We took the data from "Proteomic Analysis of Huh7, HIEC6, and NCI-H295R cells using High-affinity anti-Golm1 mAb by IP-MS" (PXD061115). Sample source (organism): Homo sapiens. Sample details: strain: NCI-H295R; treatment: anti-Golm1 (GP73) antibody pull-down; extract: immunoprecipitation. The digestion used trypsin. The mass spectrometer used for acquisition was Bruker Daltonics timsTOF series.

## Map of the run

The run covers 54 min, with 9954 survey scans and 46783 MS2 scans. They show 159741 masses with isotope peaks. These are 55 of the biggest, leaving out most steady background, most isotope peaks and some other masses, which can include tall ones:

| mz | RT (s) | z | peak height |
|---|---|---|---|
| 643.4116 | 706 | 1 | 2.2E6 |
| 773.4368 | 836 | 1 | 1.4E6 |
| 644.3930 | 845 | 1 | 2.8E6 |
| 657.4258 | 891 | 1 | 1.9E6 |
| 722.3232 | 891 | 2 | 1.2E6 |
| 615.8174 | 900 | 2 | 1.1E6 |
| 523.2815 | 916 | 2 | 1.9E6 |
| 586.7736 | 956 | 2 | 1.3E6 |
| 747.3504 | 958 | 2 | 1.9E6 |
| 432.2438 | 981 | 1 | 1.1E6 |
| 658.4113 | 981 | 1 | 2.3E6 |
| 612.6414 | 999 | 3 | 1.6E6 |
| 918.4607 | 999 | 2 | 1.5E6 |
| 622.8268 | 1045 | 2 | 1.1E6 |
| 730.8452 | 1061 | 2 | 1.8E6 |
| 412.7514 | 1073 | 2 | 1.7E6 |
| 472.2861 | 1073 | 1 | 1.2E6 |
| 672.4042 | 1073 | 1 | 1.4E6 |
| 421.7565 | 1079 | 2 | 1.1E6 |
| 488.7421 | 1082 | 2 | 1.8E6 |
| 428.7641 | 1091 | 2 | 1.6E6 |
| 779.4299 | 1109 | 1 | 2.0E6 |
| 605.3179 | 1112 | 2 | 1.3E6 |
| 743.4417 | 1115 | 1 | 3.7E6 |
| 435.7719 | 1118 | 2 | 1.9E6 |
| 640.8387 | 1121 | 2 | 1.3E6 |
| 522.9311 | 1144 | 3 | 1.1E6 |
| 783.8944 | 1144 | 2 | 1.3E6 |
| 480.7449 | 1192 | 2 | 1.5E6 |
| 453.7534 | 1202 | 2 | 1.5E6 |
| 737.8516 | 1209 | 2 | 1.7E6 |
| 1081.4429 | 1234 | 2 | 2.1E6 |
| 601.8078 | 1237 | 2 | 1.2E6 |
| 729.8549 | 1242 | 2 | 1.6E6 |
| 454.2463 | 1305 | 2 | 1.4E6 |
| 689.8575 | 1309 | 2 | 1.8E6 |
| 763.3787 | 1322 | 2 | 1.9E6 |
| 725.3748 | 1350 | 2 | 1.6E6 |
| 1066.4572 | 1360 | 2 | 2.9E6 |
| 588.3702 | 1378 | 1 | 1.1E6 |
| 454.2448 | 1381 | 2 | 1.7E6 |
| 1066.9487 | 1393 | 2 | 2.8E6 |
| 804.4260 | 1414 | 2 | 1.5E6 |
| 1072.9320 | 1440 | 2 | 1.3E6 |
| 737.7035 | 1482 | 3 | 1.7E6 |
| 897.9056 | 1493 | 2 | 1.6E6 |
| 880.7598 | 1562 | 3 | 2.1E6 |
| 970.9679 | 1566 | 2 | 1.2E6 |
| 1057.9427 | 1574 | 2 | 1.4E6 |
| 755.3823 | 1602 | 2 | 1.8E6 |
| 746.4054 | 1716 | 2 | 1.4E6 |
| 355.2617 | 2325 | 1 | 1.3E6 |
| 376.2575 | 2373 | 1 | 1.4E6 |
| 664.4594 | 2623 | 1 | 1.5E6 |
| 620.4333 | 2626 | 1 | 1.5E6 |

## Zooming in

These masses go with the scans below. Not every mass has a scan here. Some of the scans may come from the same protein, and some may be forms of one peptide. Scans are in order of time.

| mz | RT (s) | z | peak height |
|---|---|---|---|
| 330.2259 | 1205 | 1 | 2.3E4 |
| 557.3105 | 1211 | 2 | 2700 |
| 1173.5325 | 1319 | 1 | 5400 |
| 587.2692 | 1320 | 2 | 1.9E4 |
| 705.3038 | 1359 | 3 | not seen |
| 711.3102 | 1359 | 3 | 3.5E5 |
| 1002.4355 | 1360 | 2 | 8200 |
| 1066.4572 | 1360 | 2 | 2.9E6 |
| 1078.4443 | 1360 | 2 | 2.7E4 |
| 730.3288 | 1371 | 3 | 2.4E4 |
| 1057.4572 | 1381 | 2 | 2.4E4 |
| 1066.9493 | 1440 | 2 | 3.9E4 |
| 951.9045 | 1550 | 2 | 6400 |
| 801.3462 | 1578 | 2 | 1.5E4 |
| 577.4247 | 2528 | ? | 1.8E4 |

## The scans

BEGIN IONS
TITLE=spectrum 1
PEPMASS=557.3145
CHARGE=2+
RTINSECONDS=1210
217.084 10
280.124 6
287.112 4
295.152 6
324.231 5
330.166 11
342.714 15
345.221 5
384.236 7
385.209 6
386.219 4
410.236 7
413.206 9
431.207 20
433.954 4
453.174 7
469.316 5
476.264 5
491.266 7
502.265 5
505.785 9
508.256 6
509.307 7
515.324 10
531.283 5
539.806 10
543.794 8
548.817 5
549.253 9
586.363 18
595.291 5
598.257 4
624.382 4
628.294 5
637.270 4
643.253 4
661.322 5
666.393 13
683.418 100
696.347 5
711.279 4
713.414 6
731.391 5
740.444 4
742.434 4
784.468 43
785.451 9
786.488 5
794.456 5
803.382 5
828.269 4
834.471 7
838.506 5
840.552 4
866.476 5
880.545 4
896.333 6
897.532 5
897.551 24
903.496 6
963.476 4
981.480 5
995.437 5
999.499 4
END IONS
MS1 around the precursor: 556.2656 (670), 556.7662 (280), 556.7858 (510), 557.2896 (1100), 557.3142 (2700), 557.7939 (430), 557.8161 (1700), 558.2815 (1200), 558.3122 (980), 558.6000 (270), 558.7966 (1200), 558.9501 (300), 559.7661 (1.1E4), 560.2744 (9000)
Peptide matches: {"TDLTLPQLGR": "uncertain, 40%", "TDLTPLQLGR": "outside chance, 5%"}
Marked peaks (top candidate): y6 (683.42), y7 (784.47), y8 (897.55), b4 (431.21), y6-NH3 (666.39), b3 (330.17), b2 (217.08), b4-H2O (413.21), y3 (345.22)

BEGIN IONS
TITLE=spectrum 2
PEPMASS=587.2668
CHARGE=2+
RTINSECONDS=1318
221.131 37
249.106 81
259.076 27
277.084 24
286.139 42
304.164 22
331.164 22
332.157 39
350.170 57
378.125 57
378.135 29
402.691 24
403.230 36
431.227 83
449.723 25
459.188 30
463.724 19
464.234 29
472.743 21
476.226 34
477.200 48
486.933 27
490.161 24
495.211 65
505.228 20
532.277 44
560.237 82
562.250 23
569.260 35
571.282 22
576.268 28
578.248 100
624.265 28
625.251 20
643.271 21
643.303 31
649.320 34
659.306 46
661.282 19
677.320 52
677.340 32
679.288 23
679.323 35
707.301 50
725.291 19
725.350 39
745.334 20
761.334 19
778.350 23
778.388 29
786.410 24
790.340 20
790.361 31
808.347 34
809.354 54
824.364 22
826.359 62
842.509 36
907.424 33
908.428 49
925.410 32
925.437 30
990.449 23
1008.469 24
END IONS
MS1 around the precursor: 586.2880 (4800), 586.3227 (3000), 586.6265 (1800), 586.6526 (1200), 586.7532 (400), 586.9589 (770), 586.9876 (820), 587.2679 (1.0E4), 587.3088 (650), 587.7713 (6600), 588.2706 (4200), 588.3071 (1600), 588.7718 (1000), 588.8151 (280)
Peptide matches: {"TFTVTEM[+15.9949]VTE": "secure, 99%"}
Marked peaks: b4-H2O (431.23), y2 (249.11), y4 (495.21), b7 (826.36), b3 (350.17), y6-H2O (707.30), y4-H2O (477.20), b5-H2O (532.28), b3-H2O (332.16), a2 (221.13), b6 (679.32), b7-H2O (808.35), b8-H2O (907.42), y8 (925.41), b8 (925.44), y5 (624.27), b9-H2O (1008.47), y7 (824.36), y6 (725.29)

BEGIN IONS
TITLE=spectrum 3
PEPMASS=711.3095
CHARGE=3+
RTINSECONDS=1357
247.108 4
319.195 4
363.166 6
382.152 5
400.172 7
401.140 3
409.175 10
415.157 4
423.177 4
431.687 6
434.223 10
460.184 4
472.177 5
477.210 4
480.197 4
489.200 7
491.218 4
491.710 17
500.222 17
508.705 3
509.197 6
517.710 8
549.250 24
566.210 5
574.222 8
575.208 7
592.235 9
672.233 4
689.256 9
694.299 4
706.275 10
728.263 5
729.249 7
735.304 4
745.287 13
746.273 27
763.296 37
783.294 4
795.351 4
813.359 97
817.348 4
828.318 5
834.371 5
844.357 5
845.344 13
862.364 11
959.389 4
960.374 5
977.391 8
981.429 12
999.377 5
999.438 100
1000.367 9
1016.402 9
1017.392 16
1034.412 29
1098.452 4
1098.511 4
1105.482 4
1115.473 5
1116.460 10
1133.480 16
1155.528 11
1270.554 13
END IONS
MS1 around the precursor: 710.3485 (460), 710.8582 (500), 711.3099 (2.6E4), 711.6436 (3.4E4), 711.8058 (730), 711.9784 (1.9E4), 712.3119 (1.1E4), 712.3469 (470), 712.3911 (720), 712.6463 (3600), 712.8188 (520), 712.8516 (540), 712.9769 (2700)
Peptide matches: {"QYANDNGVDGVWTYDDATK": "secure, 99%"}
Marked peaks: y8 (999.44), y7 (813.36), b7 (763.30), b10 (1034.41), b7-NH3 (746.27), y5 (549.25), y8^2 (500.22), y8-NH3^2 (491.71), b10-NH3 (1017.39), b11 (1133.48), b8-NH3 (845.34), y11 (1270.55), b7-H2O (745.29), y8-H2O (981.43), b8 (862.36), y10 (1155.53), y4 (434.22), b6 (706.28), b11-NH3 (1116.46), b5 (592.24), b6-NH3 (689.26), b10-H2O (1016.40), b5-H2O (574.22), b9 (977.39), b5-NH3 (575.21), b3 (363.17), b9-NH3 (960.37), a8 (834.37), b11-H2O (1115.47), b8-H2O (844.36), y3 (319.20), b4-NH3 (460.18), y9 (1098.51), b4 (477.21), b9-H2O (959.39), y7-H2O (795.35), y6-H2O (694.30), a7 (735.30), ANDN internal (415.16), y8-H2O^2 (491.22), a11 (1105.48), NDNG internal (401.14)

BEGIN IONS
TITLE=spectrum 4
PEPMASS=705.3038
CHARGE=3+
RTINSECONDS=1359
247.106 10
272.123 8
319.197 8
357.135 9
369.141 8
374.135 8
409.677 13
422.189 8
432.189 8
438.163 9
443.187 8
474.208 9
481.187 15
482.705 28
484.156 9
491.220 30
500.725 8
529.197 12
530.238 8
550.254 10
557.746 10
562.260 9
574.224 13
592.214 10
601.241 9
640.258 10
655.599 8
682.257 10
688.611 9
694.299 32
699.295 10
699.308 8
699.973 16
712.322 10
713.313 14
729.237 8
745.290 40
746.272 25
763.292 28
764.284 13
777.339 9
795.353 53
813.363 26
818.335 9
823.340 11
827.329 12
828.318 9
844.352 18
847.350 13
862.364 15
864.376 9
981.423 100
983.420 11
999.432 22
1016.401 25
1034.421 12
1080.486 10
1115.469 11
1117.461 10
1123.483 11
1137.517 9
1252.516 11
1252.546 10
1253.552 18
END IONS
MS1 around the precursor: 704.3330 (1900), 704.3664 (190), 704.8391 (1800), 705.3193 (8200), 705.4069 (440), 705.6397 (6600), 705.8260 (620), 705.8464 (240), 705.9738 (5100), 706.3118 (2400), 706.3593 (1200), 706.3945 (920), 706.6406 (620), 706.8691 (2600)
Peptide matches: no confident match

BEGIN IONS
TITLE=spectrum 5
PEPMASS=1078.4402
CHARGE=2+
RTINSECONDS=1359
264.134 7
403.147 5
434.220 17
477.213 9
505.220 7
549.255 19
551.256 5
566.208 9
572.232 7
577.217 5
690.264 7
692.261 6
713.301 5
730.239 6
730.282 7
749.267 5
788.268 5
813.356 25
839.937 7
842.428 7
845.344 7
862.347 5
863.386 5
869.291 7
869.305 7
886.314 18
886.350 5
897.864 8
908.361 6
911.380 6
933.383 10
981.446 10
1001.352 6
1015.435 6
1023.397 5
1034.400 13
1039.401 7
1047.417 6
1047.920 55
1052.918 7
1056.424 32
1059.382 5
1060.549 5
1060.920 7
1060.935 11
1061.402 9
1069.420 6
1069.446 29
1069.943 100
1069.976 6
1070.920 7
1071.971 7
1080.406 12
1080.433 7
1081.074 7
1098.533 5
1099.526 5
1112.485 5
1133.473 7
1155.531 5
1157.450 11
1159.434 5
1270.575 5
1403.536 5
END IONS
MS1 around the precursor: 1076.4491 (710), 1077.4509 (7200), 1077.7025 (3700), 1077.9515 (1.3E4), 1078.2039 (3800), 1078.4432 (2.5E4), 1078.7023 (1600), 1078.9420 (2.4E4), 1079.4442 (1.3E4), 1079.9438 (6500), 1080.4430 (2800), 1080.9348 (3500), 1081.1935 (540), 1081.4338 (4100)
Peptide matches: {"QYANDNGVDGVWTYDDATK and an aluminium ion in place of three protons (+23.958 Da), position not fixed by the fragments": "uncertain, 40%"}
Marked peaks: p-NH3^2 (1069.94), p-H2O^2 (1069.45), y7 (813.36), y5 (549.26), b8 (886.31), y4 (434.22), b11 (1157.45), y8-H2O (981.45), b4 (477.21), a2 (264.13), b8-NH3 (869.31), b6 (730.24), b9 (1001.35), y11 (1270.58), y10 (1155.53), DDAT internal (403.15)

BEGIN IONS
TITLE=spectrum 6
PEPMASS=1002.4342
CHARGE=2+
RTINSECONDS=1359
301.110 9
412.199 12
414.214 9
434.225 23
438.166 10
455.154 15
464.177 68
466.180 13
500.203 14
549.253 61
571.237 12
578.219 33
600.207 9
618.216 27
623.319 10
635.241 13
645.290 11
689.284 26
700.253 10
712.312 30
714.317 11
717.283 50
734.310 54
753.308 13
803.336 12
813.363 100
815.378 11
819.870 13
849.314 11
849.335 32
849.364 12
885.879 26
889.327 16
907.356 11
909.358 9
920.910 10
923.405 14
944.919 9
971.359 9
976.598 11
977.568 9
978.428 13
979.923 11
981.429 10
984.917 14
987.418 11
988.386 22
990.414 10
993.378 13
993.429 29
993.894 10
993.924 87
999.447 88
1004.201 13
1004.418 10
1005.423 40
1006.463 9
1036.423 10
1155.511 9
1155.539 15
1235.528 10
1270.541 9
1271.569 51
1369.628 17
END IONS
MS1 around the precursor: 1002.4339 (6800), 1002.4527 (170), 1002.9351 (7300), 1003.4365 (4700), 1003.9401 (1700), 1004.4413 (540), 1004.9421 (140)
Compared with scan 3, this peptide measures about 128.05 Da lighter. The two peak together, so the shorter may have broken off the longer in the ion source. Shared peaks include scan 3's y4, y5, y7, y8, y10 and y11. Shifted by that mass: scan 3's b5 to 464.18 (b4 here), b6 to 578.22 (b5 here), b7 to 635.24 (b6 here), b8 to 734.31 (b7 here), b9 to 849.34 (b8 here).
Peptide matches: {"YANDNGVDGVWTYDDATK": "secure, 99%"}
Marked peaks: y7 (813.36), y8 (999.45), p-NH3^2 (993.92), b4 (464.18), y5 (549.25), b7 (734.31), b7-NH3 (717.28), b10 (1005.42), b5 (578.22), b8 (849.34), y6 (712.31), p-H2O^2 (993.43), b6-NH3 (618.22), y4 (434.23), b10-NH3 (988.39), y12 (1369.63), b9-NH3 (889.33), y10 (1155.54), b6 (635.24), b10-H2O (987.42), y17^2 (920.91), y8-H2O (981.43), y11 (1270.54)

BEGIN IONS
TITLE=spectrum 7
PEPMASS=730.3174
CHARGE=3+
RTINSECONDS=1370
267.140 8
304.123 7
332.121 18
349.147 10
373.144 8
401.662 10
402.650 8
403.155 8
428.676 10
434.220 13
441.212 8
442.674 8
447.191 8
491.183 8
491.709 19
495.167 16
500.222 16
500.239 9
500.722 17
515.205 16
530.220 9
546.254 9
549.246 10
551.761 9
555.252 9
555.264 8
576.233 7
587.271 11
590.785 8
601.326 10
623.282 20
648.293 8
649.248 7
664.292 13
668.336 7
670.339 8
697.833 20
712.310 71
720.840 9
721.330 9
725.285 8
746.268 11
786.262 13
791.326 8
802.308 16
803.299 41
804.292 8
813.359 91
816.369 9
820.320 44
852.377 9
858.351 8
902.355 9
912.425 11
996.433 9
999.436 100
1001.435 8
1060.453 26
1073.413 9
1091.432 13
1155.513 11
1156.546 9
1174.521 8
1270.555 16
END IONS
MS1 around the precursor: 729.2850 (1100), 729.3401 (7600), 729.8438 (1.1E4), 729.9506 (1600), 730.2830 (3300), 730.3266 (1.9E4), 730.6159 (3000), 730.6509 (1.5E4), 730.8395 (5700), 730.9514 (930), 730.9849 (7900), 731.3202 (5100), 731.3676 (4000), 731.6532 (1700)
Compared with scan 3, this peptide measures about 57.02 Da heavier. Recurring here: that scan's y4, y5, y7, y8, y8^2, y10 and y11. Shifted by that mass: that scan's b5 to 649.25, b7 to 820.32, b10 to 1091.43.
Peptide matches: {"[+57.0215]-QYANDNGVDGVWTYDDATK": "favoured, 65%"}
Marked peaks: y8 (999.44), y7 (813.36), y6 (712.31), b7 (820.32), b7-NH3 (803.30), y8-NH3^2 (491.71), b2-NH3 (332.12), y8^2 M+1 (500.72), y11 (1270.56), TYDD internal (495.17), b7-H2O (802.31), y8^2 (500.22), y4 (434.22), b10 (1091.43), y10 (1155.51), b6-NH3 (746.27), b2 (349.15), y5 (549.25), b8-NH3 (902.36), b10-H2O (1073.41), b3-NH3 (403.16), b5 (649.25)

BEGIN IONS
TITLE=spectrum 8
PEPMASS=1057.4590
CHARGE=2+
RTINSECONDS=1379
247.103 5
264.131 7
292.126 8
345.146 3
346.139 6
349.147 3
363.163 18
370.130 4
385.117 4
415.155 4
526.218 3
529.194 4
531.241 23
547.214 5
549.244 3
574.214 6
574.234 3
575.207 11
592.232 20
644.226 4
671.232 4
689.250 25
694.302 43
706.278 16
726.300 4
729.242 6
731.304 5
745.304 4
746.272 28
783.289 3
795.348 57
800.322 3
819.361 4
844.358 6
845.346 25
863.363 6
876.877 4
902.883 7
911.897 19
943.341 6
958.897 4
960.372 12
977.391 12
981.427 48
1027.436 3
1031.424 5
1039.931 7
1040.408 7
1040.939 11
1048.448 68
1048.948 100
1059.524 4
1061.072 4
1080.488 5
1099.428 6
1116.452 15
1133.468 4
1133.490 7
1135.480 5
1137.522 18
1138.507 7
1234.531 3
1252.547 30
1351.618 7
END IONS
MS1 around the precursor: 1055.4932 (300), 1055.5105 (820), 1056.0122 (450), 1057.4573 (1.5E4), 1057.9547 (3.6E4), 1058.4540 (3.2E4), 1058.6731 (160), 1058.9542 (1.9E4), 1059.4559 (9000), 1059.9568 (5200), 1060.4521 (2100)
Peptide matches: {"QYANDNGVDGVWTYD[-18.0106]DATK": "outside chance, 30%", "QYANDNGVDGVWTYDD[-18.0106]ATK": "outside chance, 30%", "QYANDNGVDGVWTYDDAT[-18.0106]K": "outside chance, 30%"}
Marked peaks (top candidate): p-NH3^2 (1048.95), p-H2O^2 (1048.45), y7 (795.35), y8 (981.43), y6 (694.30), y11 (1252.55), b7-NH3 (746.27), b6-NH3 (689.25), b8-NH3 (845.35), y5 (531.24), b5 (592.23), y17^2 (911.90), y10 (1137.52), b3 (363.16), b6 (706.28), b11-NH3 (1116.45), b9-NH3 (960.37), b9 (977.39), b5-NH3 (575.21), b2 (292.13), b11 (1133.49), a2 (264.13), y12 (1351.62), y17-H2O^2 (902.88), b3-NH3 (346.14), b8-H2O (844.36), y9 (1080.49), y15^2 (819.36), ANDN internal (415.16), y11-H2O (1234.53), YAN internal (349.15), b5-H2O (574.23)

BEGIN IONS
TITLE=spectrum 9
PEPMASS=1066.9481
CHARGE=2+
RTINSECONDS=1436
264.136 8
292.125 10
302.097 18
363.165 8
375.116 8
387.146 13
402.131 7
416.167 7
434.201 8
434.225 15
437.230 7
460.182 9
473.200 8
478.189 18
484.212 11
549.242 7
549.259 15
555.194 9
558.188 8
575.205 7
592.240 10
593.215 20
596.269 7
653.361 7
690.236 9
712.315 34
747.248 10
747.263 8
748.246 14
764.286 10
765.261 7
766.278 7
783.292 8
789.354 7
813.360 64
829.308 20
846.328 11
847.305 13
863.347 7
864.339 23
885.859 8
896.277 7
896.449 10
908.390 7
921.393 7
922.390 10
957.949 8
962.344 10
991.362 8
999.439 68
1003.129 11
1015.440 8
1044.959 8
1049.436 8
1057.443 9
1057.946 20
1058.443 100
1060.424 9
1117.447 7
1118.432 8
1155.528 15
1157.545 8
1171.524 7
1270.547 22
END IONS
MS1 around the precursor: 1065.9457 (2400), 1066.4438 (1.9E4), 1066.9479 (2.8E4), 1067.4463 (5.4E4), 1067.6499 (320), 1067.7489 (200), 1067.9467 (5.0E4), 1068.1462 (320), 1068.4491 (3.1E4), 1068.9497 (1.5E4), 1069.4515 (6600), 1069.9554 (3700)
Against scan 3, this peptide measures about 0.97 Da heavier. Recurring here: that scan's b3, y4, y5, y7, y8, y10 and y11. Shifted by that mass: that scan's b4 to 478.19, b5 to 593.22, b7 to 764.29, b8 to 863.35.
Peptide matches: {"QYAN[+0.9840]DNGVDGVWTYDDATK": "favoured, 70%", "QYANDN[+0.9840]GVDGVWTYDDATK": "outside chance, 30%"}
Marked peaks (top candidate): p-NH3^2 (1058.44), y8 (999.44), y7 (813.36), y6 (712.32), y11 (1270.55), b5 (593.22), p-H2O^2 (1057.95), b4 (478.19), AN[+0.9840]D internal (302.10), y4 (434.23), y5 (549.26), y10 (1155.53), b8-NH3 (846.33), b2 (292.13), b7 (764.29), b6-NH3 (690.24), b4-H2O (460.18), a2 (264.14), b7-NH3 (747.26), y16^2 (885.86), b3 (363.17), b11-NH3 (1117.45), b5-H2O (575.21), y17^2 (921.39), b8 (863.35)

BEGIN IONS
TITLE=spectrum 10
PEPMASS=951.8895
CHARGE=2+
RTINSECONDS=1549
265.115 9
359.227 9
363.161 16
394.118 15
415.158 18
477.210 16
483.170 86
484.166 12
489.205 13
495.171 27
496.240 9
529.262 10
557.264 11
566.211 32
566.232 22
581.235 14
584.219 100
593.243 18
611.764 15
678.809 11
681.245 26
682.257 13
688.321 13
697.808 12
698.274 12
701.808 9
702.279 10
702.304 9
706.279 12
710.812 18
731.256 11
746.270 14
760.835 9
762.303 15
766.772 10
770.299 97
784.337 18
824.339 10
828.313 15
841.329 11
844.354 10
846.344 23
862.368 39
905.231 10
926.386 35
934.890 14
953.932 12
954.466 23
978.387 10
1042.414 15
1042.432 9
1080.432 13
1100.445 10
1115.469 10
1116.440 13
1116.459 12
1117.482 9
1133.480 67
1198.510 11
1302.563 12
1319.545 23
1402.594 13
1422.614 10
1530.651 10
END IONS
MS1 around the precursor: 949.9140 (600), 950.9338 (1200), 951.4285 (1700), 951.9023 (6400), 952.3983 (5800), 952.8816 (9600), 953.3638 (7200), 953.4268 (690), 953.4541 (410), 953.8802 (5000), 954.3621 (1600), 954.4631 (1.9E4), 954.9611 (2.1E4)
Compared with scan 3, this peptide measures about 229.14 Da lighter. Recurring here: scan 3's b3, b4, b6, b8 and b11. Moved by the same mass: that scan's y7 to 584.22 (y5 here), y8 to 770.30 (y6 here), y10 to 926.39 (y8 here).
Peptide matches: {"QYANDNGVDGVWTYDDA": "secure, 99%"}
Marked peaks: y5 (584.22), y6 (770.30), y4 (483.17), b11 (1133.48), b8 (862.37), y8 (926.39), y5-H2O (566.21), TYDD internal (495.17), b12 (1319.55), ANDN internal (415.16), b3 (363.16), b4 (477.21), b7-NH3 (746.27), b13-H2O (1402.59), b6 (706.28), b11-NH3 (1116.46), b8-H2O (844.35), b11-H2O (1115.47)

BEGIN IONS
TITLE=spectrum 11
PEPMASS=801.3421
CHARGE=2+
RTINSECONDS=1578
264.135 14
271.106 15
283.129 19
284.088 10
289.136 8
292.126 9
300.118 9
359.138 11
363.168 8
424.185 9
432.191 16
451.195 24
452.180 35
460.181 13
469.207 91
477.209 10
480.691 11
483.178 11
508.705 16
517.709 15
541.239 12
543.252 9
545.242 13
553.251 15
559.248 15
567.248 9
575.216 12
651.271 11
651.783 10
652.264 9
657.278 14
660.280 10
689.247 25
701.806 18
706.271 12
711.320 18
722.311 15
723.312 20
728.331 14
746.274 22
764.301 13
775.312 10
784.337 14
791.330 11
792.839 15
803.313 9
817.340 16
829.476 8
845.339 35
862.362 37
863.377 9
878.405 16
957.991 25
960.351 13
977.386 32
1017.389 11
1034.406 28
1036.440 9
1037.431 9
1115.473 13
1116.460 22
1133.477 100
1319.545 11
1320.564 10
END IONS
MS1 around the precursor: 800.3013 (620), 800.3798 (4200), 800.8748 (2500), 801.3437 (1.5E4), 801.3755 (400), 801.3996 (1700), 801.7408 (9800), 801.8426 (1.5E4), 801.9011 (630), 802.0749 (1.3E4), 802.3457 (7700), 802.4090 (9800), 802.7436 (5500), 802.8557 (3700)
Against scan 10, the neutral mass is about 301.09 Da lighter. The peaks in common include scan 10's b3, b4, b6, b8, b11 and b12. Shifted by that mass: that scan's y5 to 283.13 (y2 here), y6 to 469.21 (y3 here).
Peptide matches: {"QYANDNGVDGVWTY": "secure, 99%"}
Marked peaks: b11 (1133.48), y3 (469.21), b8 (862.36), b8-NH3 (845.34), b9 (977.39), b10 (1034.41), b6-NH3 (689.25), y3-H2O (451.20), b11-NH3 (1116.46), b7-NH3 (746.27), y2 (283.13), y8-H2O (878.41), y6-H2O (722.31), p-NH3^2 (792.84), a2 (264.14), b9-NH3 (960.35), b4-NH3 (460.18), b11-H2O (1115.47), b6 (706.27), b5-NH3 (575.22), b12 (1319.55), b10-NH3 (1017.39), b4 (477.21), b2 (292.13), b3 (363.17)

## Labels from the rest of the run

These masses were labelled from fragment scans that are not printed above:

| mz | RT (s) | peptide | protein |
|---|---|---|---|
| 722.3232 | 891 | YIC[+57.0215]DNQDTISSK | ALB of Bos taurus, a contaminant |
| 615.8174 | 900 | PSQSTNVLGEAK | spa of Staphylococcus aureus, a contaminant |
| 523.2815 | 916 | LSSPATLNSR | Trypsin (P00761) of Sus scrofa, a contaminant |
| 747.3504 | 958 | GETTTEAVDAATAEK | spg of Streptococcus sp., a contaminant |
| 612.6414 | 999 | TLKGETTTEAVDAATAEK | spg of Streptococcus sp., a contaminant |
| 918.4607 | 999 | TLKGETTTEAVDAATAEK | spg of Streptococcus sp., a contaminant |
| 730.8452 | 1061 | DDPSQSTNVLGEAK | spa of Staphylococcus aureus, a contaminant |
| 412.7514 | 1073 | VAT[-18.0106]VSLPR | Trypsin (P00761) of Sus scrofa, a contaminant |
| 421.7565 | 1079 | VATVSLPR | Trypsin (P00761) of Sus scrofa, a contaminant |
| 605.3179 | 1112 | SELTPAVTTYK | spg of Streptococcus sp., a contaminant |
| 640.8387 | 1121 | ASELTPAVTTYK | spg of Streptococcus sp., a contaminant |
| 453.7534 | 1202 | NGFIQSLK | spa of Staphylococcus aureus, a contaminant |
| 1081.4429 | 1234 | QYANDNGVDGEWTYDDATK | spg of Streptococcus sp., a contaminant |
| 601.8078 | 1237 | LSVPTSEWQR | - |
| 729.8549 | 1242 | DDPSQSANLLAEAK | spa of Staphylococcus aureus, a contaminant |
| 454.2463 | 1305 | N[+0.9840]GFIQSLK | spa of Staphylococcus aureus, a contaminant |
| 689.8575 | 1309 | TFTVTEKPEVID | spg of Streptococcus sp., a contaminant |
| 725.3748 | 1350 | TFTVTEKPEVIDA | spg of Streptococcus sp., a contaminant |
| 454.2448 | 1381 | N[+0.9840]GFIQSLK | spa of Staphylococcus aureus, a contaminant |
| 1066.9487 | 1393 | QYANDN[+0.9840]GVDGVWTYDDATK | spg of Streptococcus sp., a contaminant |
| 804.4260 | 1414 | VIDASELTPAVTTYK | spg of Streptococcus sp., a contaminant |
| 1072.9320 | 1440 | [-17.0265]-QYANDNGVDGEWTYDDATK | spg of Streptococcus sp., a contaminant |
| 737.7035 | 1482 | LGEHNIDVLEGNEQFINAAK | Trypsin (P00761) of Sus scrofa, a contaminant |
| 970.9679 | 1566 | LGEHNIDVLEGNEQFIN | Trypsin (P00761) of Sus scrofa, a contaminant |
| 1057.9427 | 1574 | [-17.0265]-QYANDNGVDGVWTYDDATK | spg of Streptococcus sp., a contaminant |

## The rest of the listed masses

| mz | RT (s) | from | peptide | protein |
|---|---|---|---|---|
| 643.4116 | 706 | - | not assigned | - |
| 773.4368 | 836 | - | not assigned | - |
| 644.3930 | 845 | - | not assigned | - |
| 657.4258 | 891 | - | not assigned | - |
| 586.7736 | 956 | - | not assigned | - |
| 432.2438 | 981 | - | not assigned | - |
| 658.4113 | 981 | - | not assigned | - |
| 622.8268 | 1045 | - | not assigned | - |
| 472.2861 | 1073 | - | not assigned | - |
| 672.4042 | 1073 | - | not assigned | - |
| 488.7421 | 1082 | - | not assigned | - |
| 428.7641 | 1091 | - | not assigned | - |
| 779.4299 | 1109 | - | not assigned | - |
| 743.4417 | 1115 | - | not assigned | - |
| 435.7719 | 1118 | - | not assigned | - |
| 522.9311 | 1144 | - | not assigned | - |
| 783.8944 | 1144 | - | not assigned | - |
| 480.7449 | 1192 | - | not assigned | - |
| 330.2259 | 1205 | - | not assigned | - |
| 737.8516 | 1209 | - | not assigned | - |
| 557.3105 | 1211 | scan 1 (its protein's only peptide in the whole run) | TDLTLPQLGR (only a guess) | DOCK6, if the peptide is right (rests on one peptide) |
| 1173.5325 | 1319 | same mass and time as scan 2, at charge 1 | TFTVTEM[+15.9949]VTE | spg of Streptococcus sp., a contaminant |
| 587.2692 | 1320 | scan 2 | TFTVTEM[+15.9949]VTE | spg of Streptococcus sp., a contaminant |
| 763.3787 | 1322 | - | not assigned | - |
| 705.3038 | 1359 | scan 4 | not assigned | - |
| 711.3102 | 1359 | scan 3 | QYANDNGVDGVWTYDDATK | spg of Streptococcus sp., a contaminant |
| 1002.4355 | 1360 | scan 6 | YANDNGVDGVWTYDDATK | spg of Streptococcus sp., a contaminant |
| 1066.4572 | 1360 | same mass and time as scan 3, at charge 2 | QYANDNGVDGVWTYDDATK | spg of Streptococcus sp., a contaminant |
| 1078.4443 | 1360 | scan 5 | QYANDNGVDGVWTYDDATK with an aluminium ion in place of three protons (+23.958 Da) (unlocalised) (only a guess) | spg of Streptococcus sp., a contaminant, if the peptide is right |
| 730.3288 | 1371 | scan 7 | [+57.0215]-QYANDNGVDGVWTYDDATK (uncertain) | spg of Streptococcus sp., a contaminant, if the peptide is right |
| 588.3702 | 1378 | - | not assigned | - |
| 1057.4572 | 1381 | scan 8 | QYANDNGVDGVWTYD[-18.0106]DATK (site uncertain) | spg of Streptococcus sp., a contaminant |
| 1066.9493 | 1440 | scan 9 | QYAN[+0.9840]DNGVDGVWTYDDATK (site uncertain) | spg of Streptococcus sp., a contaminant |
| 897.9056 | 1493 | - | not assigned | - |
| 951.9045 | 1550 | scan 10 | QYANDNGVDGVWTYDDA | spg of Streptococcus sp., a contaminant |
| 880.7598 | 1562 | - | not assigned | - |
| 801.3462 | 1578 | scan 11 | QYANDNGVDGVWTY | spg of Streptococcus sp., a contaminant |
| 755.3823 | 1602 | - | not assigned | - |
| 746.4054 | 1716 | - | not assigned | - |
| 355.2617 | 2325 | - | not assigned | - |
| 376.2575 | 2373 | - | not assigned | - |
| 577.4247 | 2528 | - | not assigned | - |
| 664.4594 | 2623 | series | probably an ethoxylated polymer, in a series 44.026 Da apart in neutral mass | - |
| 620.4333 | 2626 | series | probably an ethoxylated polymer, in a series 44.026 Da apart in neutral mass | - |

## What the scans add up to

- Scans 2, 3, 6, 8, 9, 10 and 11: 5 peptides of Immunoglobulin G-binding protein G (spg, P06654, Streptococcus sp.), a common contaminant. These scans cover residues 328-356 of its 448 residues. Scans 5 and 7 may belong here too.